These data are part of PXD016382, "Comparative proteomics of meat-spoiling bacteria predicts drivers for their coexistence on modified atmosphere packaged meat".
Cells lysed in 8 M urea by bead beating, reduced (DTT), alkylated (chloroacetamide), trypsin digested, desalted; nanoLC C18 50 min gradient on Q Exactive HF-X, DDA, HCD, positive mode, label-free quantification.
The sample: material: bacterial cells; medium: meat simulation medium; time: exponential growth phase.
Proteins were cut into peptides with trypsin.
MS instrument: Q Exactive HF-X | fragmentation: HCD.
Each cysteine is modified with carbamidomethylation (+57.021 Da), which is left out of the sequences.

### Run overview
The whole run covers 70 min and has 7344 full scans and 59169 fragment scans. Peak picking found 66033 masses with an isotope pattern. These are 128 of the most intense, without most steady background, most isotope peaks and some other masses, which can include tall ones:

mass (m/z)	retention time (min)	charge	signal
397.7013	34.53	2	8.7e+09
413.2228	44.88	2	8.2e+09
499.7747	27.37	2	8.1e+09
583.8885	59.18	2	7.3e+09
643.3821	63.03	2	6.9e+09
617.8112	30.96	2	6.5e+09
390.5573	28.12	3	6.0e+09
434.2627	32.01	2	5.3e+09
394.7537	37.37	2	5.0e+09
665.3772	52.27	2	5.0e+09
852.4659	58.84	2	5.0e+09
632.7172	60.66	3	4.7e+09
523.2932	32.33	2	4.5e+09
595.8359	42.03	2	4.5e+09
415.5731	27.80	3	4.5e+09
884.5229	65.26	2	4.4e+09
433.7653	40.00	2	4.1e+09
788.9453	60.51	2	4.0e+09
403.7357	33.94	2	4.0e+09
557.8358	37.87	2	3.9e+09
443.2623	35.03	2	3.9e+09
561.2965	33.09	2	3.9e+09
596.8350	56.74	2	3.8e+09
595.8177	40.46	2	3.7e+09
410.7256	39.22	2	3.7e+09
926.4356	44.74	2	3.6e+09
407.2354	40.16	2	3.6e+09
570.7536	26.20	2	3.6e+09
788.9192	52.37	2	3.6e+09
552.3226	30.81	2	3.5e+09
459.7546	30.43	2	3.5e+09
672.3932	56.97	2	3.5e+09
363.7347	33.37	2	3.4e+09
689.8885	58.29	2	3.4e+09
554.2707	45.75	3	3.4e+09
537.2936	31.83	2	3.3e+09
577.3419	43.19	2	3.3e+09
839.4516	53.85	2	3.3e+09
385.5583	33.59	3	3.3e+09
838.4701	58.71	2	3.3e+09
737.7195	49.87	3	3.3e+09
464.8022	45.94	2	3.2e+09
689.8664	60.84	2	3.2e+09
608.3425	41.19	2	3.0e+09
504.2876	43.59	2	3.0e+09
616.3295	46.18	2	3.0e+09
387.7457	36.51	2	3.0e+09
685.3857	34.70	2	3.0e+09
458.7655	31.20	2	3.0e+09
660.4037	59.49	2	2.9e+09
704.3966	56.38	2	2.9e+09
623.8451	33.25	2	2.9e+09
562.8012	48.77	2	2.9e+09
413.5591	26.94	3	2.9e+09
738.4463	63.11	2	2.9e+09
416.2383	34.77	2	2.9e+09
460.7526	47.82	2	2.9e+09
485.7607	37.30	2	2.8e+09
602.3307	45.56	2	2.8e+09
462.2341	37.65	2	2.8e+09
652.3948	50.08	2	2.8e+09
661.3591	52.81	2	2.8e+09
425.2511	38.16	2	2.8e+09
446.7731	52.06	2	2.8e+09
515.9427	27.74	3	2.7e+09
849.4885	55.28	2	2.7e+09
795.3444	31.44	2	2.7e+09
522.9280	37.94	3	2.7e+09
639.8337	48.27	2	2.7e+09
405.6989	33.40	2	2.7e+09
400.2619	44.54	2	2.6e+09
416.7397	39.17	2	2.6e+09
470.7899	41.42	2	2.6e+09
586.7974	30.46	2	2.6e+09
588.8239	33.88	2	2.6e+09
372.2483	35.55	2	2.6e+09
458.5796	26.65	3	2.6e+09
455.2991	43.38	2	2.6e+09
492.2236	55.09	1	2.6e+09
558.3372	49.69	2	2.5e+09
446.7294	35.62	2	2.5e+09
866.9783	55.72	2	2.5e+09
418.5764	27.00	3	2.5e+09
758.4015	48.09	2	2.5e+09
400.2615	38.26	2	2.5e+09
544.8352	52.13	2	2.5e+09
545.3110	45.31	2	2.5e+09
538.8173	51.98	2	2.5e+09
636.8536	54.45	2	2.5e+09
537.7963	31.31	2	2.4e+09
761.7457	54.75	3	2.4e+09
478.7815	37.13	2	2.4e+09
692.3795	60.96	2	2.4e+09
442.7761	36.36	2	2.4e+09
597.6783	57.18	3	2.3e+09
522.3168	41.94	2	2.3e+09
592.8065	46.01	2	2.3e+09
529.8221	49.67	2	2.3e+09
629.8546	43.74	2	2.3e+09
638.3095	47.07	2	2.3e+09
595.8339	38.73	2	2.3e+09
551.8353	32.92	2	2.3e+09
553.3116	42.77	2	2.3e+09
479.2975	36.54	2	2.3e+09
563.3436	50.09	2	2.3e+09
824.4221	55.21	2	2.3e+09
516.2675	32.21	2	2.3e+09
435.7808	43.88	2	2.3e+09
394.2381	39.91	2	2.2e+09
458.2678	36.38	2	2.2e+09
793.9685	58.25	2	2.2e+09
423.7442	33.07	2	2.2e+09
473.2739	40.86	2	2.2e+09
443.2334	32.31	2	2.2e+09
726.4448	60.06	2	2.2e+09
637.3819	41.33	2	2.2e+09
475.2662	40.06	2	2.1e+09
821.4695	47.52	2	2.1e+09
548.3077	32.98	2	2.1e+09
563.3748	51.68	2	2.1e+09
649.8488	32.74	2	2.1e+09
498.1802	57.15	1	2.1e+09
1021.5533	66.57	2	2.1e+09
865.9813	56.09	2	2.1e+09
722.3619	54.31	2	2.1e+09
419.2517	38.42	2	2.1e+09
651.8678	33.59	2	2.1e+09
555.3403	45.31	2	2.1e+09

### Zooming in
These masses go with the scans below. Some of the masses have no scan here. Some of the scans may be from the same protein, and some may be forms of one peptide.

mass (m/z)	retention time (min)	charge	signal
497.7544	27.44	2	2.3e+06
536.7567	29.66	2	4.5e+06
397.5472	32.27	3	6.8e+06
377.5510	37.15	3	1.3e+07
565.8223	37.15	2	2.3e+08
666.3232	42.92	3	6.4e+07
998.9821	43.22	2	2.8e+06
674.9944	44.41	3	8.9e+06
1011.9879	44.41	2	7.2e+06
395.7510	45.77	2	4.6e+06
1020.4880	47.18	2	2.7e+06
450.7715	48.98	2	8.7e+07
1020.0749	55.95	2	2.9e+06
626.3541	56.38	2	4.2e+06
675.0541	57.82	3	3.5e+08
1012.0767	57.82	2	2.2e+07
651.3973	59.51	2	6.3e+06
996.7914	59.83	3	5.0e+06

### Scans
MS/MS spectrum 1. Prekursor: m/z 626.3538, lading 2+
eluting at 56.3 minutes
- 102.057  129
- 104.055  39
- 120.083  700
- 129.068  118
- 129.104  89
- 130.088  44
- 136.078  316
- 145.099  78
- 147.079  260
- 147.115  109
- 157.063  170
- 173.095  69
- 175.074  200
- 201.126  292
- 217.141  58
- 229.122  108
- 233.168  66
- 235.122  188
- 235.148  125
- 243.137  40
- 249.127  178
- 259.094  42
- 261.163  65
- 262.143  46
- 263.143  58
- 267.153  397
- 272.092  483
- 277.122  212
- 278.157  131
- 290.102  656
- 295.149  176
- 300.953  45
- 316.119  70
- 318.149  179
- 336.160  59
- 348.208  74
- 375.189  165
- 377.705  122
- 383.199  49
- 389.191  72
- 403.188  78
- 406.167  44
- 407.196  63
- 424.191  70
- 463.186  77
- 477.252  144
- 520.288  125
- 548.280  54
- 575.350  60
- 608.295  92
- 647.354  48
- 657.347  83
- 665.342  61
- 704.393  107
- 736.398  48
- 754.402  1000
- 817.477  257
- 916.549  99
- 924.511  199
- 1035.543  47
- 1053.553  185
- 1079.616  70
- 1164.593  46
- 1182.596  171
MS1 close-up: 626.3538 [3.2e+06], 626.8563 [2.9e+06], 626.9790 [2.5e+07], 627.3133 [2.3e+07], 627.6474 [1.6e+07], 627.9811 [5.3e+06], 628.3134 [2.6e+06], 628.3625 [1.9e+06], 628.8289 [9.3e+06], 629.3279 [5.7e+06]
Identified fragments: 147.115: y1+, 262.143: y2+, 575.350: y5+, 704.393: y6+, 817.477: y7+, 916.549: y8+, 1079.616: y9+, 173.095: b2+, 336.160: b3+, 129.104: y1-H2O+, 130.088: y1-NH3+, 318.149: b3-H2O+, 145.099: a2+, 102.057: Imm-E, 136.078: Imm-Y
Top candidate: ATYVLESILDK
Estimated confidence: 98%

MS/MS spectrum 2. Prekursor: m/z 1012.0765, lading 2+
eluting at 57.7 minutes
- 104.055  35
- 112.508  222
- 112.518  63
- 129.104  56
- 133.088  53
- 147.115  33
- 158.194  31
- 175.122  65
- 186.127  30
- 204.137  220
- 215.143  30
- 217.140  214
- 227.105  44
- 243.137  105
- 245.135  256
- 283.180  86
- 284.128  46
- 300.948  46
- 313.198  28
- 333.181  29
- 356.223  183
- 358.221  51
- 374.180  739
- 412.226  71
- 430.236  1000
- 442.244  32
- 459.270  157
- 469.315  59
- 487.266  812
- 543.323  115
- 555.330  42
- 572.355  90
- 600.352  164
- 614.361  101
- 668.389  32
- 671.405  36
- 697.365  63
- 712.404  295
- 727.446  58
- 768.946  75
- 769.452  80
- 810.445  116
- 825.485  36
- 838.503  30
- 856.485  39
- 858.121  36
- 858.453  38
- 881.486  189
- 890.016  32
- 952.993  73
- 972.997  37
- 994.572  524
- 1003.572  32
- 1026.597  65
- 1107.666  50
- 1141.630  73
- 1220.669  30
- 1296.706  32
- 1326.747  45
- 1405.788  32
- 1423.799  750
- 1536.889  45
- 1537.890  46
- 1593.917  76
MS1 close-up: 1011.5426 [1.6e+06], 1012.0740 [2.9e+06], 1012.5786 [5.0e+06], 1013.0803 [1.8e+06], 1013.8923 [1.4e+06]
Identified fragments: 147.115: y1+, 204.137: y2+, 333.181: y3+, 430.236: y4+, 543.323: y5+, 614.361: y6+, 727.446: y7+, 856.485: y8+, 1026.597: y10+, 1141.630: y11+, 1326.747: y13+, 1423.799: y14+, 712.404: y14++, 1536.889: y15+, 768.946: y15++, 825.485: y16++, 890.016: y17++, 245.135: b2+, 374.180: b3+, 487.266: b4+, 600.352: b5+, 1296.706: b12+, 1593.917: b15+, 129.104: y1-H2O+, 186.127: y2-H2O+, 412.226: y4-H2O+, 1405.788: y14-H2O+, 217.140: a2+, 459.270: a4+, 572.355: a5+, 1003.572: precursor-NH3++, 215.143: int. IE-CO, 227.105: int. PE, 243.137: int. IE, 283.180: int. PGK, 284.128: int. PEG, 356.223: int. IEL, 104.055: Imm-M, 769.452: y15++ isotope, 1537.890: y15+ isotope
Top candidate: MIELLPGKDGLEIALPEGK
Estimated confidence: 99%

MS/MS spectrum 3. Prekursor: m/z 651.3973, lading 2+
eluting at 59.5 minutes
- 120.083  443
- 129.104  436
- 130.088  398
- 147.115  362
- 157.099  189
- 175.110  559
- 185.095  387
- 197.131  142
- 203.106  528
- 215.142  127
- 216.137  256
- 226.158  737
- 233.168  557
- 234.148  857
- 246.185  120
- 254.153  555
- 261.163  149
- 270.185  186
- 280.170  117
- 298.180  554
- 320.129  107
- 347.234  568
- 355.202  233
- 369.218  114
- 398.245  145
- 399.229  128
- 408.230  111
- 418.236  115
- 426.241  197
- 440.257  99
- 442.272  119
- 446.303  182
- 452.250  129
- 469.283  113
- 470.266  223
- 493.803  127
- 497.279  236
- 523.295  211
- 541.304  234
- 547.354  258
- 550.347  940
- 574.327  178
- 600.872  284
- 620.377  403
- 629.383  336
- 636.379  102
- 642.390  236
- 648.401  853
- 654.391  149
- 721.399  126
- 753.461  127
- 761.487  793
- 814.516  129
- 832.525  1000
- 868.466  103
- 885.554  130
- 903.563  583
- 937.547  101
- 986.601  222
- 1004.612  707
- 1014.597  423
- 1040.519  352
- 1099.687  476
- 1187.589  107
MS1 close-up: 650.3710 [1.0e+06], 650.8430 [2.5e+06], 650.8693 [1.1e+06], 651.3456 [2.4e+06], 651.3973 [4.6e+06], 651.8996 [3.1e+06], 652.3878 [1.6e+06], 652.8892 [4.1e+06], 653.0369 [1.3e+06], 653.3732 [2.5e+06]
Identified fragments: 147.115: y1+, 234.148: y2+, 347.234: y3+, 446.303: y4+, 547.354: y5+, 648.401: y6+, 761.487: y7+, 832.525: y8+, 903.563: y9+, 986.601: y10+, 493.803: y10++, 1099.687: y11+, 550.347: y11++, 600.872: y12++, 203.106: b2+, 399.229: b4+, 470.266: b5+, 541.304: b6+, 654.391: b7+, 129.104: y1-H2O+, 130.088: y1-NH3+, 216.137: y2-H2O+, 814.516: y8-H2O+, 885.554: y9-H2O+, 185.095: b2-H2O+, 298.180: b3-H2O+, 523.295: b6-H2O+, 636.379: b7-H2O+, 937.547: b10-H2O+, 175.110: a2+, 442.272: a5+, 642.390: precursor-H2O++, 197.131: int. LT(-h2o), 215.142: int. TL, 369.218: int. TLT(-h2o)A
Top candidate: TTLT(-h2o)AAITTVLSK
Estimated confidence: 55%
Alternative assignments: something unlisted (45%)

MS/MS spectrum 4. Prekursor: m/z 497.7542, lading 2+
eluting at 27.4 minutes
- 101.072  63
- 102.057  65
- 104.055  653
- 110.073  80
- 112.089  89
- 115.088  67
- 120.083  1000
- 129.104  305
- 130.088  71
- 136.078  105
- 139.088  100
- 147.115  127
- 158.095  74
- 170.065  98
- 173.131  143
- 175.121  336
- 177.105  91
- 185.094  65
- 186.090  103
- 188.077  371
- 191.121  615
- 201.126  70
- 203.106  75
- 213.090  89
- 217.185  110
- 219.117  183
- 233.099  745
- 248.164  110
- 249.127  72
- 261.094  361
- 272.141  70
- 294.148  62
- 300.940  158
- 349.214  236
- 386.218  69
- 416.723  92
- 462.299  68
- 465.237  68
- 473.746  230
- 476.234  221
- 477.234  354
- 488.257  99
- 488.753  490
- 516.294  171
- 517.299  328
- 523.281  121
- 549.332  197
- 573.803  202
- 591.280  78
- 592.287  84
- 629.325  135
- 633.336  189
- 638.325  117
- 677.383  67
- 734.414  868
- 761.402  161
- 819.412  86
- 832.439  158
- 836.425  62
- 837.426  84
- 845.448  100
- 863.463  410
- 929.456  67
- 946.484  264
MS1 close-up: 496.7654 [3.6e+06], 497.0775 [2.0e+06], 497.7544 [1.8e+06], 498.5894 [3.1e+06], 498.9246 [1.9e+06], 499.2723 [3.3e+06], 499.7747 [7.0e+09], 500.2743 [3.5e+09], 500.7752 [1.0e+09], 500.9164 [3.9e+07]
Identified fragments: 147.115: y1+, 248.164: y2+, 349.214: y3+, 462.299: y4+, 549.332: y5+, 734.414: y7+, 863.463: y8+, 261.094: b2+, 129.104: y1-H2O+, 130.088: y1-NH3+, 845.448: y8-H2O+, 233.099: a2+, 488.753: precursor-H2O++, 101.072: Imm-Q, 102.057: Imm-E, 104.055: Imm-M
Top candidate: MEGQSLTTK
Estimated confidence: 99%

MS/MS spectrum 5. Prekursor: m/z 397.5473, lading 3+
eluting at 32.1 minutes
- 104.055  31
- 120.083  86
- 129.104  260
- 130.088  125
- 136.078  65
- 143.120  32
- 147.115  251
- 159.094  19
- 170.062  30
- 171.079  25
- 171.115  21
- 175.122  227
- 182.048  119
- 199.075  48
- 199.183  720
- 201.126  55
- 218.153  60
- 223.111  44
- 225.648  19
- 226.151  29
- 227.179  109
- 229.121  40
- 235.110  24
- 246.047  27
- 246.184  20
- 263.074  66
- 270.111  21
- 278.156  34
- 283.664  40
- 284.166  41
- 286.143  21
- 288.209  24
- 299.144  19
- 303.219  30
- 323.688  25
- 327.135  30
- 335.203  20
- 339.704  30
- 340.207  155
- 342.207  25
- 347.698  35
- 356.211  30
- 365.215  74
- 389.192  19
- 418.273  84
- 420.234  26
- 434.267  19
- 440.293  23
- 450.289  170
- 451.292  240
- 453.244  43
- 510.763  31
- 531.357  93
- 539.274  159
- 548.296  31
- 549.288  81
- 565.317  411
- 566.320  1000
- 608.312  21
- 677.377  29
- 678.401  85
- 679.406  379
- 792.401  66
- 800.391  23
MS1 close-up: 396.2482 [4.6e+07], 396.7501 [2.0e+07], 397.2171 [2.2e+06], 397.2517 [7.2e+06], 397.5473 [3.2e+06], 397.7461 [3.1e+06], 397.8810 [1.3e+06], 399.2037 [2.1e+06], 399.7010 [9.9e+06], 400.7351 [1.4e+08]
Identified fragments: 147.115: y1+, 278.156: y2+, 420.234: y4+, 677.377: y6+, 792.401: y7+, 453.244: y8++, 510.763: y9++, 539.274: y10++, 171.115: b2+, 286.143: b3+, 129.104: y1-H2O+, 130.088: y1-NH3+, 143.120: a2+, 104.055: Imm-M
Top candidate: LGDIDKEAAMK
Estimated confidence: 90%

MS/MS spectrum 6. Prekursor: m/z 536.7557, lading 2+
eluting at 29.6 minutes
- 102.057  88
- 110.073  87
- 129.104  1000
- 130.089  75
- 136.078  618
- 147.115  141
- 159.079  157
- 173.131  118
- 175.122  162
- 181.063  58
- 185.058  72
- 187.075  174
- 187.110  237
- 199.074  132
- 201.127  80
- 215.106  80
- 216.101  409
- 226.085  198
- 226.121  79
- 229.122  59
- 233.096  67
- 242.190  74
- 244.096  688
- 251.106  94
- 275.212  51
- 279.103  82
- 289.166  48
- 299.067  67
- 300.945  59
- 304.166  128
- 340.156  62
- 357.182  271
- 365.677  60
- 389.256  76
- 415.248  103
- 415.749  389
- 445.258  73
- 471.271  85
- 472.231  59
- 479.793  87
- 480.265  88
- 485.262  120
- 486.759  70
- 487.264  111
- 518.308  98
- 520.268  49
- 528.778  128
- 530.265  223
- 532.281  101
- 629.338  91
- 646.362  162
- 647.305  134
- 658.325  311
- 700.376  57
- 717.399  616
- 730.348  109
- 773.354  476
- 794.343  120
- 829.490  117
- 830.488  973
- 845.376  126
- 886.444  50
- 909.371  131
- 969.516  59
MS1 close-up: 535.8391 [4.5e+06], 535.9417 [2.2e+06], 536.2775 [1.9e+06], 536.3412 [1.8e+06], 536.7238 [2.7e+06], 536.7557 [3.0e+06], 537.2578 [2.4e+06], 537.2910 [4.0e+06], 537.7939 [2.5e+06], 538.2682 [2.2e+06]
Identified fragments: 175.122: y1+, 304.166: y2+, 530.265: y4+, 658.325: y6+, 773.354: y7+, 886.444: y8+, 187.075: b2+, 159.079: a2+, 102.057: Imm-E
Top candidate: DAIDGAPEER
Estimated confidence: 99%

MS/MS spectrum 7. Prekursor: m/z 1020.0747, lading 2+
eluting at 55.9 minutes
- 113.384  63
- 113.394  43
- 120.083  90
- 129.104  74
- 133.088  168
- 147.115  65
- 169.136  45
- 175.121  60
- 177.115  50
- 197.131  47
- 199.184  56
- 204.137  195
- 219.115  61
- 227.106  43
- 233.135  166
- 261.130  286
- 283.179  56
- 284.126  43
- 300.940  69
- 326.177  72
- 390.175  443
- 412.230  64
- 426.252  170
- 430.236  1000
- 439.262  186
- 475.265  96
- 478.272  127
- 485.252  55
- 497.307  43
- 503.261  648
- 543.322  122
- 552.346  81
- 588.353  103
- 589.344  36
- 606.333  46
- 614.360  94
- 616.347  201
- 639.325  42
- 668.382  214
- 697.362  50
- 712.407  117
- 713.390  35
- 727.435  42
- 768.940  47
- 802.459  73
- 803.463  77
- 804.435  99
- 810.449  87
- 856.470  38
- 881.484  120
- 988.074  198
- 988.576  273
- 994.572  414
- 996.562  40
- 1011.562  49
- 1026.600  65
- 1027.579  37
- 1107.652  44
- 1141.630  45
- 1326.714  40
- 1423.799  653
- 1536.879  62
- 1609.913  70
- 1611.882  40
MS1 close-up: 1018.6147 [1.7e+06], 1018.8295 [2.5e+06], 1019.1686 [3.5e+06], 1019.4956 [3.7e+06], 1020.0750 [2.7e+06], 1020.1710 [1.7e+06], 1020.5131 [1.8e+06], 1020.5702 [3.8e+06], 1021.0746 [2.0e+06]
Relative to scan 2, the neutral mass is about 16.00 Da heavier. Recurring here: scan 2's y5+, y6+, y10+, y11+, y14+, y14++, y15+ and y15++. Shifted by that mass: that scan's b2+ to 261.130, b3+ to 390.175, b4+ to 503.261, b5+ to 616.347, b15+ to 1609.913.
Identified fragments: 147.115: y1+, 204.137: y2+, 430.236: y4+, 543.322: y5+, 614.360: y6+, 1026.600: y10+, 1141.630: y11+, 1423.799: y14+, 712.407: y14++, 1536.879: y15+, 768.940: y15++, 261.130: b2+, 390.175: b3+, 503.261: b4+, 616.347: b5+, 1609.913: b15+, 129.104: y1-H2O+, 197.131: b2-CH4SO+, 326.177: b3-CH4SO+, 439.262: b4-CH4SO+, 485.252: b4-H2O+, 552.346: b5-CH4SO+, 233.135: a2+, 475.265: a4+, 588.353: a5+, 988.074: precursor-CH4SO++, 1011.562: precursor-NH3++, 227.106: int. PE, 283.179: int. PGK, 284.126: int. PEG, 988.576: precursor-CH4SO++ isotope
Top candidate: M(ox)IELLPGKDGLEIALPEGK
Estimated confidence: 99%

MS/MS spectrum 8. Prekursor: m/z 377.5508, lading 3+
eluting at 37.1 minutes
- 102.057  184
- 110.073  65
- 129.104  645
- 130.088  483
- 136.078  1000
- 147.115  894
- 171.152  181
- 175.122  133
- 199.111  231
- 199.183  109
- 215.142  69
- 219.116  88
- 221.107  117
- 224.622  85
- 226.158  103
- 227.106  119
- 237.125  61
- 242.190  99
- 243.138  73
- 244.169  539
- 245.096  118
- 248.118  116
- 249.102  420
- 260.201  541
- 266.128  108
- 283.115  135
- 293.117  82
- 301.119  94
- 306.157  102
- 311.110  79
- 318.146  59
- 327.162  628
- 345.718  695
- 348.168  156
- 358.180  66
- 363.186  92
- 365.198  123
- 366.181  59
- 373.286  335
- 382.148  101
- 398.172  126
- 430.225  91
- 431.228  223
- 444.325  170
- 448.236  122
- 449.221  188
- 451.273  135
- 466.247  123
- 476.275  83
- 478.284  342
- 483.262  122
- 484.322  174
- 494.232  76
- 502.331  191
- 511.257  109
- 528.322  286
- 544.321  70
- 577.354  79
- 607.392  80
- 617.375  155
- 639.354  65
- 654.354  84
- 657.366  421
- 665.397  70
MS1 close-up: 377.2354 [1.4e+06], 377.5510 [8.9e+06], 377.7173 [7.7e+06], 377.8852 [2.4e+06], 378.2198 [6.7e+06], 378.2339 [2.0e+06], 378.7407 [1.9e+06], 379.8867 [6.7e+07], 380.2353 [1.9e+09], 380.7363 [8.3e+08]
Identified fragments: 147.115: y1+, 260.201: y2+, 373.286: y3+, 502.331: y4+, 665.397: y5+, 266.128: b2+, 365.198: b3+, 466.247: b4+, 129.104: y1-H2O+, 130.088: y1-NH3+, 242.190: y2-H2O+, 484.322: y4-H2O+, 248.118: b2-H2O+, 249.102: b2-NH3+, 348.168: b3-NH3+, 448.236: b4-H2O+, 449.221: b4-NH3+, 224.622: b4-H2O++, 306.157: b5-H2O++, 215.142: int. EI-CO, 243.138: int. EI, 293.117: int. YE, 102.057: Imm-E, 110.073: Imm-H, 136.078: Imm-Y
Top candidate: QHVTYEILK
Estimated confidence: 99%

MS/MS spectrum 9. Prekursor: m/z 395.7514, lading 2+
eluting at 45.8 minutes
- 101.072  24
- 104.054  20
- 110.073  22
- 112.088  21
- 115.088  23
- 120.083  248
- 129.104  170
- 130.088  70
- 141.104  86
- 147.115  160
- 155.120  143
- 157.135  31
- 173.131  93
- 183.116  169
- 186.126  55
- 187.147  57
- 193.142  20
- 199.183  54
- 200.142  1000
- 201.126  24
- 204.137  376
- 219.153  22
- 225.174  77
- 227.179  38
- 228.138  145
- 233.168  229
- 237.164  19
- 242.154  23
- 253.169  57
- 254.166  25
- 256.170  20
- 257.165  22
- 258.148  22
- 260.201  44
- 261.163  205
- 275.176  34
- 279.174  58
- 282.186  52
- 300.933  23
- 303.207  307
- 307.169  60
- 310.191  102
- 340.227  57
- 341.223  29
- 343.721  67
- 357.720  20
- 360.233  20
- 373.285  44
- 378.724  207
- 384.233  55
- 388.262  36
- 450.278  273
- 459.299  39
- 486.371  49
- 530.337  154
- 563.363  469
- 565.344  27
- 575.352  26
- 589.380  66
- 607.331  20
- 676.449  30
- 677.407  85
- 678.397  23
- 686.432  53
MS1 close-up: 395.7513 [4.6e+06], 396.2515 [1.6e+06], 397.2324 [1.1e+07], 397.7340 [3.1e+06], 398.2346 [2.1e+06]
Identified fragments: none
Top candidate: no reliable match

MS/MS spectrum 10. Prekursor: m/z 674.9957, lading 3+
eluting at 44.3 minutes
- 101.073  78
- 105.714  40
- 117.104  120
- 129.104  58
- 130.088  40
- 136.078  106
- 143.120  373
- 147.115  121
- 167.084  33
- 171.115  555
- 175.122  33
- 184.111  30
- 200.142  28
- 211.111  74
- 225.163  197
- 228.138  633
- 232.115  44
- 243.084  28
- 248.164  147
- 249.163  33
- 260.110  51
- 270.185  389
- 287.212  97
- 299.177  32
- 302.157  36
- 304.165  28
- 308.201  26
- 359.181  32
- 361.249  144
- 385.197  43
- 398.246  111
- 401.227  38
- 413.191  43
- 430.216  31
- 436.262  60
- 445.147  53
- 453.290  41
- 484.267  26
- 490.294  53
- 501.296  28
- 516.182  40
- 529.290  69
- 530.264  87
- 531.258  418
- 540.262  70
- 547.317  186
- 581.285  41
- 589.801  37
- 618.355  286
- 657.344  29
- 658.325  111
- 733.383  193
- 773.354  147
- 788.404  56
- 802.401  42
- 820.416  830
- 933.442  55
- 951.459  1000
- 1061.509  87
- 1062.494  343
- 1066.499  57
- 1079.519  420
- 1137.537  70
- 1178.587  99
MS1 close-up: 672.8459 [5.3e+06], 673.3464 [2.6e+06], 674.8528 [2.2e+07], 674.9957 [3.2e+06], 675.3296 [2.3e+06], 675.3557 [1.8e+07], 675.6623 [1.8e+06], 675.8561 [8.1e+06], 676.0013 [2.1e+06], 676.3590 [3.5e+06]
Identified fragments: none
Top candidate: no confident match

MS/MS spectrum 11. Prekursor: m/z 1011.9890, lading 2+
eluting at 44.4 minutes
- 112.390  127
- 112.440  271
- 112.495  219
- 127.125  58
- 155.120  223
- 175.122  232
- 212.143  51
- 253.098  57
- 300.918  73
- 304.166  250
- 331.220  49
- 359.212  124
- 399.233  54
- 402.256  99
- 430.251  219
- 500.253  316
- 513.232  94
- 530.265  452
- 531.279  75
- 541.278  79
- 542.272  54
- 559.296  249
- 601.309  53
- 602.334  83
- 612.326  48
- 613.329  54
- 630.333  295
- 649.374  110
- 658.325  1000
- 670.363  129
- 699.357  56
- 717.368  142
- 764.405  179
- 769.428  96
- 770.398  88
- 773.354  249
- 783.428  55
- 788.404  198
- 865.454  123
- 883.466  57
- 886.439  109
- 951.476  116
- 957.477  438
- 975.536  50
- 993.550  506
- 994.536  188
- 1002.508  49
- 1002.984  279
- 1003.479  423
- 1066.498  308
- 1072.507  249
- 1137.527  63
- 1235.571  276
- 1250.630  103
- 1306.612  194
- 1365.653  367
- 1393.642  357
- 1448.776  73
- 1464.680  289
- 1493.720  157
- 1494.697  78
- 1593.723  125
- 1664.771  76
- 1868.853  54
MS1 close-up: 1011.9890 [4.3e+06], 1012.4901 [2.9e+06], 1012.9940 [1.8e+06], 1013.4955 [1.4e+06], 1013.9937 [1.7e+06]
Against scan 6, this peptide measures about 950.47 Da heavier. Shared peaks include that scan's y1+, y2+, y4+, y6+, y7+ and y8+. Shifted by that mass: scan 6's b2+ to 1137.527 (b11+ here).
Identified fragments: 175.122: y1+, 304.166: y2+, 530.265: y4+, 658.325: y6+, 773.354: y7+, 886.439: y8+, 957.477: y9+, 1072.507: y10+, 1235.571: y11+, 1306.612: y12+, 1393.642: y13+, 1464.680: y14+, 1593.723: y15+, 1664.771: y16+, 1868.853: y18+, 155.120: b1+, 212.143: b2+, 359.212: b3+, 430.251: b4+, 559.296: b5+, 630.333: b6+, 717.368: b7+, 788.404: b8+, 951.476: b9+, 1066.498: b10+, 1137.527: b11+, 1250.630: b12+, 1365.653: b13+, 1493.720: b15+, 542.272: b5-NH3+, 612.326: b6-H2O+, 699.357: b7-H2O+, 770.398: b8-H2O+, 127.125: a1+, 331.220: a3+, 402.256: a4+, 602.334: a6+, 1002.984: precursor-H2O++, 1003.479: precursor-NH3++
Top candidate: (+26)-KGFAEASAYDAIDGAPEER
Estimated confidence: 90%

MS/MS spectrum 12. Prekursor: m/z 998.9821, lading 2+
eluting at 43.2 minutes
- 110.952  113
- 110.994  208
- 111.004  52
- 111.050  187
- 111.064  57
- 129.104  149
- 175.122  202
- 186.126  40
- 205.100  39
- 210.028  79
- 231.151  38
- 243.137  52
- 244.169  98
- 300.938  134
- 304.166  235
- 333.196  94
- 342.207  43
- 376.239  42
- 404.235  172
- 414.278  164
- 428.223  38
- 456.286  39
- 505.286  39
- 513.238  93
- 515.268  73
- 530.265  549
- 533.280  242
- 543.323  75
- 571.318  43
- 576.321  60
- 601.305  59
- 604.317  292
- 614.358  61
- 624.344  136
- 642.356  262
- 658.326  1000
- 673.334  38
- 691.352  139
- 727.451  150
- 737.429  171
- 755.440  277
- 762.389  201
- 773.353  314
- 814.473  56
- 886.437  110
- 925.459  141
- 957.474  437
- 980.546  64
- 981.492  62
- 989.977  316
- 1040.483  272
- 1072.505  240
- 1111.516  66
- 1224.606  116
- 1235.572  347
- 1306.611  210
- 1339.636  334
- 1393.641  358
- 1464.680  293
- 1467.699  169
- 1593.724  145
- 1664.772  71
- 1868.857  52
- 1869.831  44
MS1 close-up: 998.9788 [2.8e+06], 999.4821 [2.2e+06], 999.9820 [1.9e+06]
Compared with scan 11, this peptide measures about 26.01 Da lighter. The peaks in common include scan 11's y10+, y11+, y12+, y13+, y14+, y15+, y16+ and y18+. Shifted by that mass: that scan's b2+ to 186.126, b3+ to 333.196, b4+ to 404.235, b5+ to 533.280, b6+ to 604.317.
Identified fragments: 175.122: y1+, 304.166: y2+, 530.265: y4+, 601.305: y5+, 658.326: y6+, 773.353: y7+, 886.437: y8+, 957.474: y9+, 1072.505: y10+, 1235.572: y11+, 1306.611: y12+, 1393.641: y13+, 1464.680: y14+, 1593.724: y15+, 1664.772: y16+, 1868.857: y18+, 186.126: b2+, 333.196: b3+, 404.235: b4+, 533.280: b5+, 604.317: b6+, 691.352: b7+, 762.389: b8+, 925.459: b9+, 1040.483: b10+, 1111.516: b11+, 1224.606: b12+, 1339.636: b13+, 1467.699: b15+, 513.238: y4-NH3+, 515.268: b5-H2O+, 673.334: b7-H2O+, 376.239: a4+, 505.286: a5+, 576.321: a6+, 989.977: precursor-H2O++, 205.100: int. GF
Top candidate: KGFAEASAYDAIDGAPEER
Estimated confidence: 99%

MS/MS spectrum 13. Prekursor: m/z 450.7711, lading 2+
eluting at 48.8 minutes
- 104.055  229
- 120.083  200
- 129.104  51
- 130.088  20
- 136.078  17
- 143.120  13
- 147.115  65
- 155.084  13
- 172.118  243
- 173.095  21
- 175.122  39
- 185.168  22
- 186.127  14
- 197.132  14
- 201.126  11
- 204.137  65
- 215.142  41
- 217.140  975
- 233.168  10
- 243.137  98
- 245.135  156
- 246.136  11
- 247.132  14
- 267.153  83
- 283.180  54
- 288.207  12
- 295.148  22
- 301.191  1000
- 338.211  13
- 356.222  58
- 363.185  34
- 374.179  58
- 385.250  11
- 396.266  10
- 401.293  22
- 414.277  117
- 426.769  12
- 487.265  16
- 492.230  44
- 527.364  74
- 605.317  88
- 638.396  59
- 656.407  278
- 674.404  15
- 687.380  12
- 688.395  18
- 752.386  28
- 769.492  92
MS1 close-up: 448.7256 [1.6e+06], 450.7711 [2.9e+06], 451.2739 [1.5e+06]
Against scan 2, this peptide measures about 1122.61 Da lighter. Recurring here: that scan's b2+, b3+, b4+, y1+ and y2+. Moved by the same mass: that scan's y14+ to 301.191 (y3+ here), y15+ to 414.277 (y4+ here).
Identified fragments: 147.115: y1+, 204.137: y2+, 301.191: y3+, 414.277: y4+, 527.364: y5+, 656.407: y6+, 769.492: y7+, 385.250: y7++, 245.135: b2+, 374.179: b3+, 487.265: b4+, 129.104: y1-H2O+, 130.088: y1-NH3+, 186.127: y2-H2O+, 283.180: y3-H2O+, 396.266: y4-H2O+, 638.396: y6-H2O+, 217.140: a2+, 155.084: int. PG, 215.142: int. IE-CO, 243.137: int. IE, 338.211: int. IEL-H2O, 356.222: int. IEL, 104.055: Imm-M
Top candidate: MIELLPGK
Estimated confidence: 99%
Probable co-eluting peptide: FFIEGMR [z=2] - 175.122: y1+, 295.148: b2+, 363.185: y3+, 492.230: y4+, 605.317: y5+, 752.386: y6+

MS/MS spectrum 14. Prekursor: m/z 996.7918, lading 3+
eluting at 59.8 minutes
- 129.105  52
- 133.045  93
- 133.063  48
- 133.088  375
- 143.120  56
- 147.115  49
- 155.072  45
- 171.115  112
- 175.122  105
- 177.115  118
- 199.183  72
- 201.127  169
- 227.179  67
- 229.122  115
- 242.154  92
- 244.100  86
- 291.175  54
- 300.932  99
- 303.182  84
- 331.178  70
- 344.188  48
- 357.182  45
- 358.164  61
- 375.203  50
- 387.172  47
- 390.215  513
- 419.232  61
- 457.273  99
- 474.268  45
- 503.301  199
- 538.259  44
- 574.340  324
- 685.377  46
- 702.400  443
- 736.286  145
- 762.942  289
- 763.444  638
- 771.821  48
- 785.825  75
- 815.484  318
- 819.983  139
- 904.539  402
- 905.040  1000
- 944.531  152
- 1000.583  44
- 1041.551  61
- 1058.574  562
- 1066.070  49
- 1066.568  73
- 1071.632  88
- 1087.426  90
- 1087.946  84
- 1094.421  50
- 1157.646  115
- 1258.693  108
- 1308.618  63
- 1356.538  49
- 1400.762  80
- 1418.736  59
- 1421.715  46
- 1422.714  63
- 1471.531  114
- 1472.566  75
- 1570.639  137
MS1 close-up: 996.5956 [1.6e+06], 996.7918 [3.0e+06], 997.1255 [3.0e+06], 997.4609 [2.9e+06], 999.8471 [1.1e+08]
Identified fragments: 175.122: y1+, 303.182: y2+, 390.215: y3+, 503.301: y4+, 574.340: y5+, 702.400: y6+, 815.484: y7+, 944.531: y8+, 1058.574: y9+, 1157.646: y10+, 1258.693: y11+, 1418.736: y12+, 229.122: b2+, 358.164: b3+, 1356.538: b10+, 736.286: b11++, 1570.639: b12+, 785.825: b12++, 685.377: y6-NH3+, 1041.551: y9-NH3+, 201.127: a2+, 242.154: int. IQ, 357.182: int. NEI, 133.045: Imm-C(cam)
Top candidate: DLEECYHFFDDVCTVNEIQALSQR
Estimated confidence: 99%

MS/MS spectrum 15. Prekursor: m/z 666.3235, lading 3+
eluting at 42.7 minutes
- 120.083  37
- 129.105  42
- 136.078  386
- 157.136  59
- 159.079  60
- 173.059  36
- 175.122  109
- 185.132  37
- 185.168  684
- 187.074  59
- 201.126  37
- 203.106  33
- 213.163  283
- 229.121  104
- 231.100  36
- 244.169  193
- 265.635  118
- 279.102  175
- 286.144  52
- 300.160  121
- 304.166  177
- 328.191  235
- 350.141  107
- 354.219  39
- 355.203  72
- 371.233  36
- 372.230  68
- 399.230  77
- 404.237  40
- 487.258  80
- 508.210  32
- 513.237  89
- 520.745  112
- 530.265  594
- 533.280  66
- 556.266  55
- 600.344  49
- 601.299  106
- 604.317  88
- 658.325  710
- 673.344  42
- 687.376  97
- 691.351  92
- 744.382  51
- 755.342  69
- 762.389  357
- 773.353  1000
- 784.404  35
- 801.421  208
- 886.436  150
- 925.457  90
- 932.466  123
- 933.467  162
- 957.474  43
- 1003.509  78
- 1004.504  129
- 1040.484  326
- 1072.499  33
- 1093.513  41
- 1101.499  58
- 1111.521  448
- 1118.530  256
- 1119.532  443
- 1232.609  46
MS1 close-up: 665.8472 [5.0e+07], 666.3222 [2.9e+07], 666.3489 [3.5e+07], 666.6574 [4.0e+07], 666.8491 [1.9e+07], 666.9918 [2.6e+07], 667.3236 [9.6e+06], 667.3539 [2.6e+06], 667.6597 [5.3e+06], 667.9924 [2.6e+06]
The same neutral mass as scan 12, in a different charge state and at about the same time. Recurring here: scan 12's y2+, y4+, y5+, y6+, y7+, y8+, y9+ and y10+.
Identified fragments: 175.122: y1+, 304.166: y2+, 530.265: y4+, 265.635: y4++, 601.299: y5+, 658.325: y6+, 773.353: y7+, 886.436: y8+, 957.474: y9+, 1072.499: y10+, 404.237: b4+, 533.280: b5+, 604.317: b6+, 691.351: b7+, 762.389: b8+, 925.457: b9+, 1040.484: b10+, 520.745: b10++, 1111.521: b11+, 556.266: b11++, 513.237: y4-NH3+, 755.342: y7-H2O+, 673.344: b7-H2O+, 744.382: b8-H2O+, 1093.513: b11-H2O+, 157.136: int. AI-CO, 159.079: int. AS, 173.059: int. DG, 185.132: int. AI, 187.074: int. DA, 201.126: int. ID-CO, 229.121: int. ID, 279.102: int. YD, 286.144: int. IDG, 300.160: int. DAI, 350.141: int. AYD, 120.083: Imm-F, 136.078: Imm-Y
Top candidate: KGFAEASAYDAIDGAPEER
Estimated confidence: 99%
Probable co-eluting peptide: VLDAMNSLDQPK [z=2] - 213.163: b2+, 244.169: y2+, 328.191: b3+, 372.230: y3+, 399.230: b4+, 487.258: y4+, 600.344: y5+, 687.376: y6+, 801.421: y7+, 932.466: y8+, 1003.509: y9+, 1118.530: y10+

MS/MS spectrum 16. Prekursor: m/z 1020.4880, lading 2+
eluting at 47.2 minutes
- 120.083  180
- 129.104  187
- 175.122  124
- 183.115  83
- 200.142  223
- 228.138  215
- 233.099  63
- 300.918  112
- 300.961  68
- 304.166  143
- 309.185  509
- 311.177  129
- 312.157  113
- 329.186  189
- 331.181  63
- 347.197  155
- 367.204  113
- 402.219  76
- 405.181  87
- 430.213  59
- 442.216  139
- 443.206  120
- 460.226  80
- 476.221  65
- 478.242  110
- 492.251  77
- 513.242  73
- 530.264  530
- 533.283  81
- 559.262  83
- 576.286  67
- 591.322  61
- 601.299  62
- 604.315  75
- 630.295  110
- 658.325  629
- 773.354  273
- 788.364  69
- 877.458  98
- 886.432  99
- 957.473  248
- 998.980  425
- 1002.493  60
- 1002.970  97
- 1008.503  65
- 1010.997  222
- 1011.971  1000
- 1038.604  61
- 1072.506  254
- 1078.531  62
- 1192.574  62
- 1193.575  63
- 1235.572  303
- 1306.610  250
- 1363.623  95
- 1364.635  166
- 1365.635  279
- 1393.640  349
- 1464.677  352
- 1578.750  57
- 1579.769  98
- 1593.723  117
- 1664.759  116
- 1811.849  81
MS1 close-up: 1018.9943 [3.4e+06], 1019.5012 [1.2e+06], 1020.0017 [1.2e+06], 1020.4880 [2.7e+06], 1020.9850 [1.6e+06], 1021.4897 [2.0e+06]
Against scan 12, the neutral mass is about 43.01 Da heavier. The peaks in common include scan 12's y9+, y10+, y11+, y12+, y13+, y14+, y15+ and y16+. Moved by the same mass: that scan's b5+ to 576.286.
Identified fragments: 175.122: y1+, 304.166: y2+, 530.264: y4+, 601.299: y5+, 658.325: y6+, 773.354: y7+, 886.432: y8+, 957.473: y9+, 1072.506: y10+, 1235.572: y11+, 1306.610: y12+, 1393.640: y13+, 1464.677: y14+, 1593.723: y15+, 1664.759: y16+, 1811.849: y17+, 576.286: b5+, 513.242: y4-NH3+, 430.213: b4-NH3+, 559.262: b5-NH3+, 630.295: b6-NH3+, 788.364: b8-NH3+, 476.221: b9-NH3++, 1364.635: b13-H2O+, 1011.971: precursor-NH3++, 405.181: int. GFAE, 120.083: Imm-F
Top candidate: (carb)-KGFAEASAYDAIDGAPEER
Estimated confidence: 85%
Alternative assignments: something unlisted (15%)

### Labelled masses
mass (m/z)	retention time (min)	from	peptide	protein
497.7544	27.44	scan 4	MEGQSLTTK	Type VII secretion system protein EssD-like domain-containing protein (A0A2X0RVZ4)
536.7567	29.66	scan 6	DAIDGAPEER	tuf
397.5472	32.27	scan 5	LGDIDKEAAMK	Heptaprenyl diphosphate synthase (A0A1D2L037)
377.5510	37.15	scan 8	QHVTYEILK	Peroxiredoxin (A0A1D2LUM2)
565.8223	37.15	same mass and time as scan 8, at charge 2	QHVTYEILK	Peroxiredoxin (A0A1D2LUM2)
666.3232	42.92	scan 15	KGFAEASAYDAIDGAPEER	tuf
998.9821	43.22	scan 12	KGFAEASAYDAIDGAPEER	tuf
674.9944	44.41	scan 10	not assigned	-
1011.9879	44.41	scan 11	(+26)-KGFAEASAYDAIDGAPEER	tuf
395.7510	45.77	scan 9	not assigned	-
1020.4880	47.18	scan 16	(carb)-KGFAEASAYDAIDGAPEER	tuf
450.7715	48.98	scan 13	MIELLPGK	Peroxiredoxin (A0A1D2LUM2)
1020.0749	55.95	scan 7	M(ox)IELLPGKDGLEIALPEGK	Peroxiredoxin (A0A1D2LUM2)
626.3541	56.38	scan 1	ATYVLESILDK	Peroxiredoxin (A0A1D2LUM2)
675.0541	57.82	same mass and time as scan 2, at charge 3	MIELLPGKDGLEIALPEGK	Peroxiredoxin (A0A1D2LUM2)
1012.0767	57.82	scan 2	MIELLPGKDGLEIALPEGK	Peroxiredoxin (A0A1D2LUM2)
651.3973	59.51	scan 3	TTLT(-h2o)AAITTVLSK (uncertain)	tuf, if the peptide is right
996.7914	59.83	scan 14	DLEECYHFFDDVCTVNEIQALSQR	yerC

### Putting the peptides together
- Scans 1, 2, 7, 8 and 13: 4 peptides of Peroxiredoxin (CNY62_01200, A0A1D2LUM2). These scans cover residues 1-19 and 42-61 of its 127 residues.
- Scans 6, 11, 12, 15 and 16: 2 peptides of Elongation factor Tu (tuf, A0A1D2KGU1). These scans cover residues 39-57 of its 394 residues. Scan 3 may belong here too.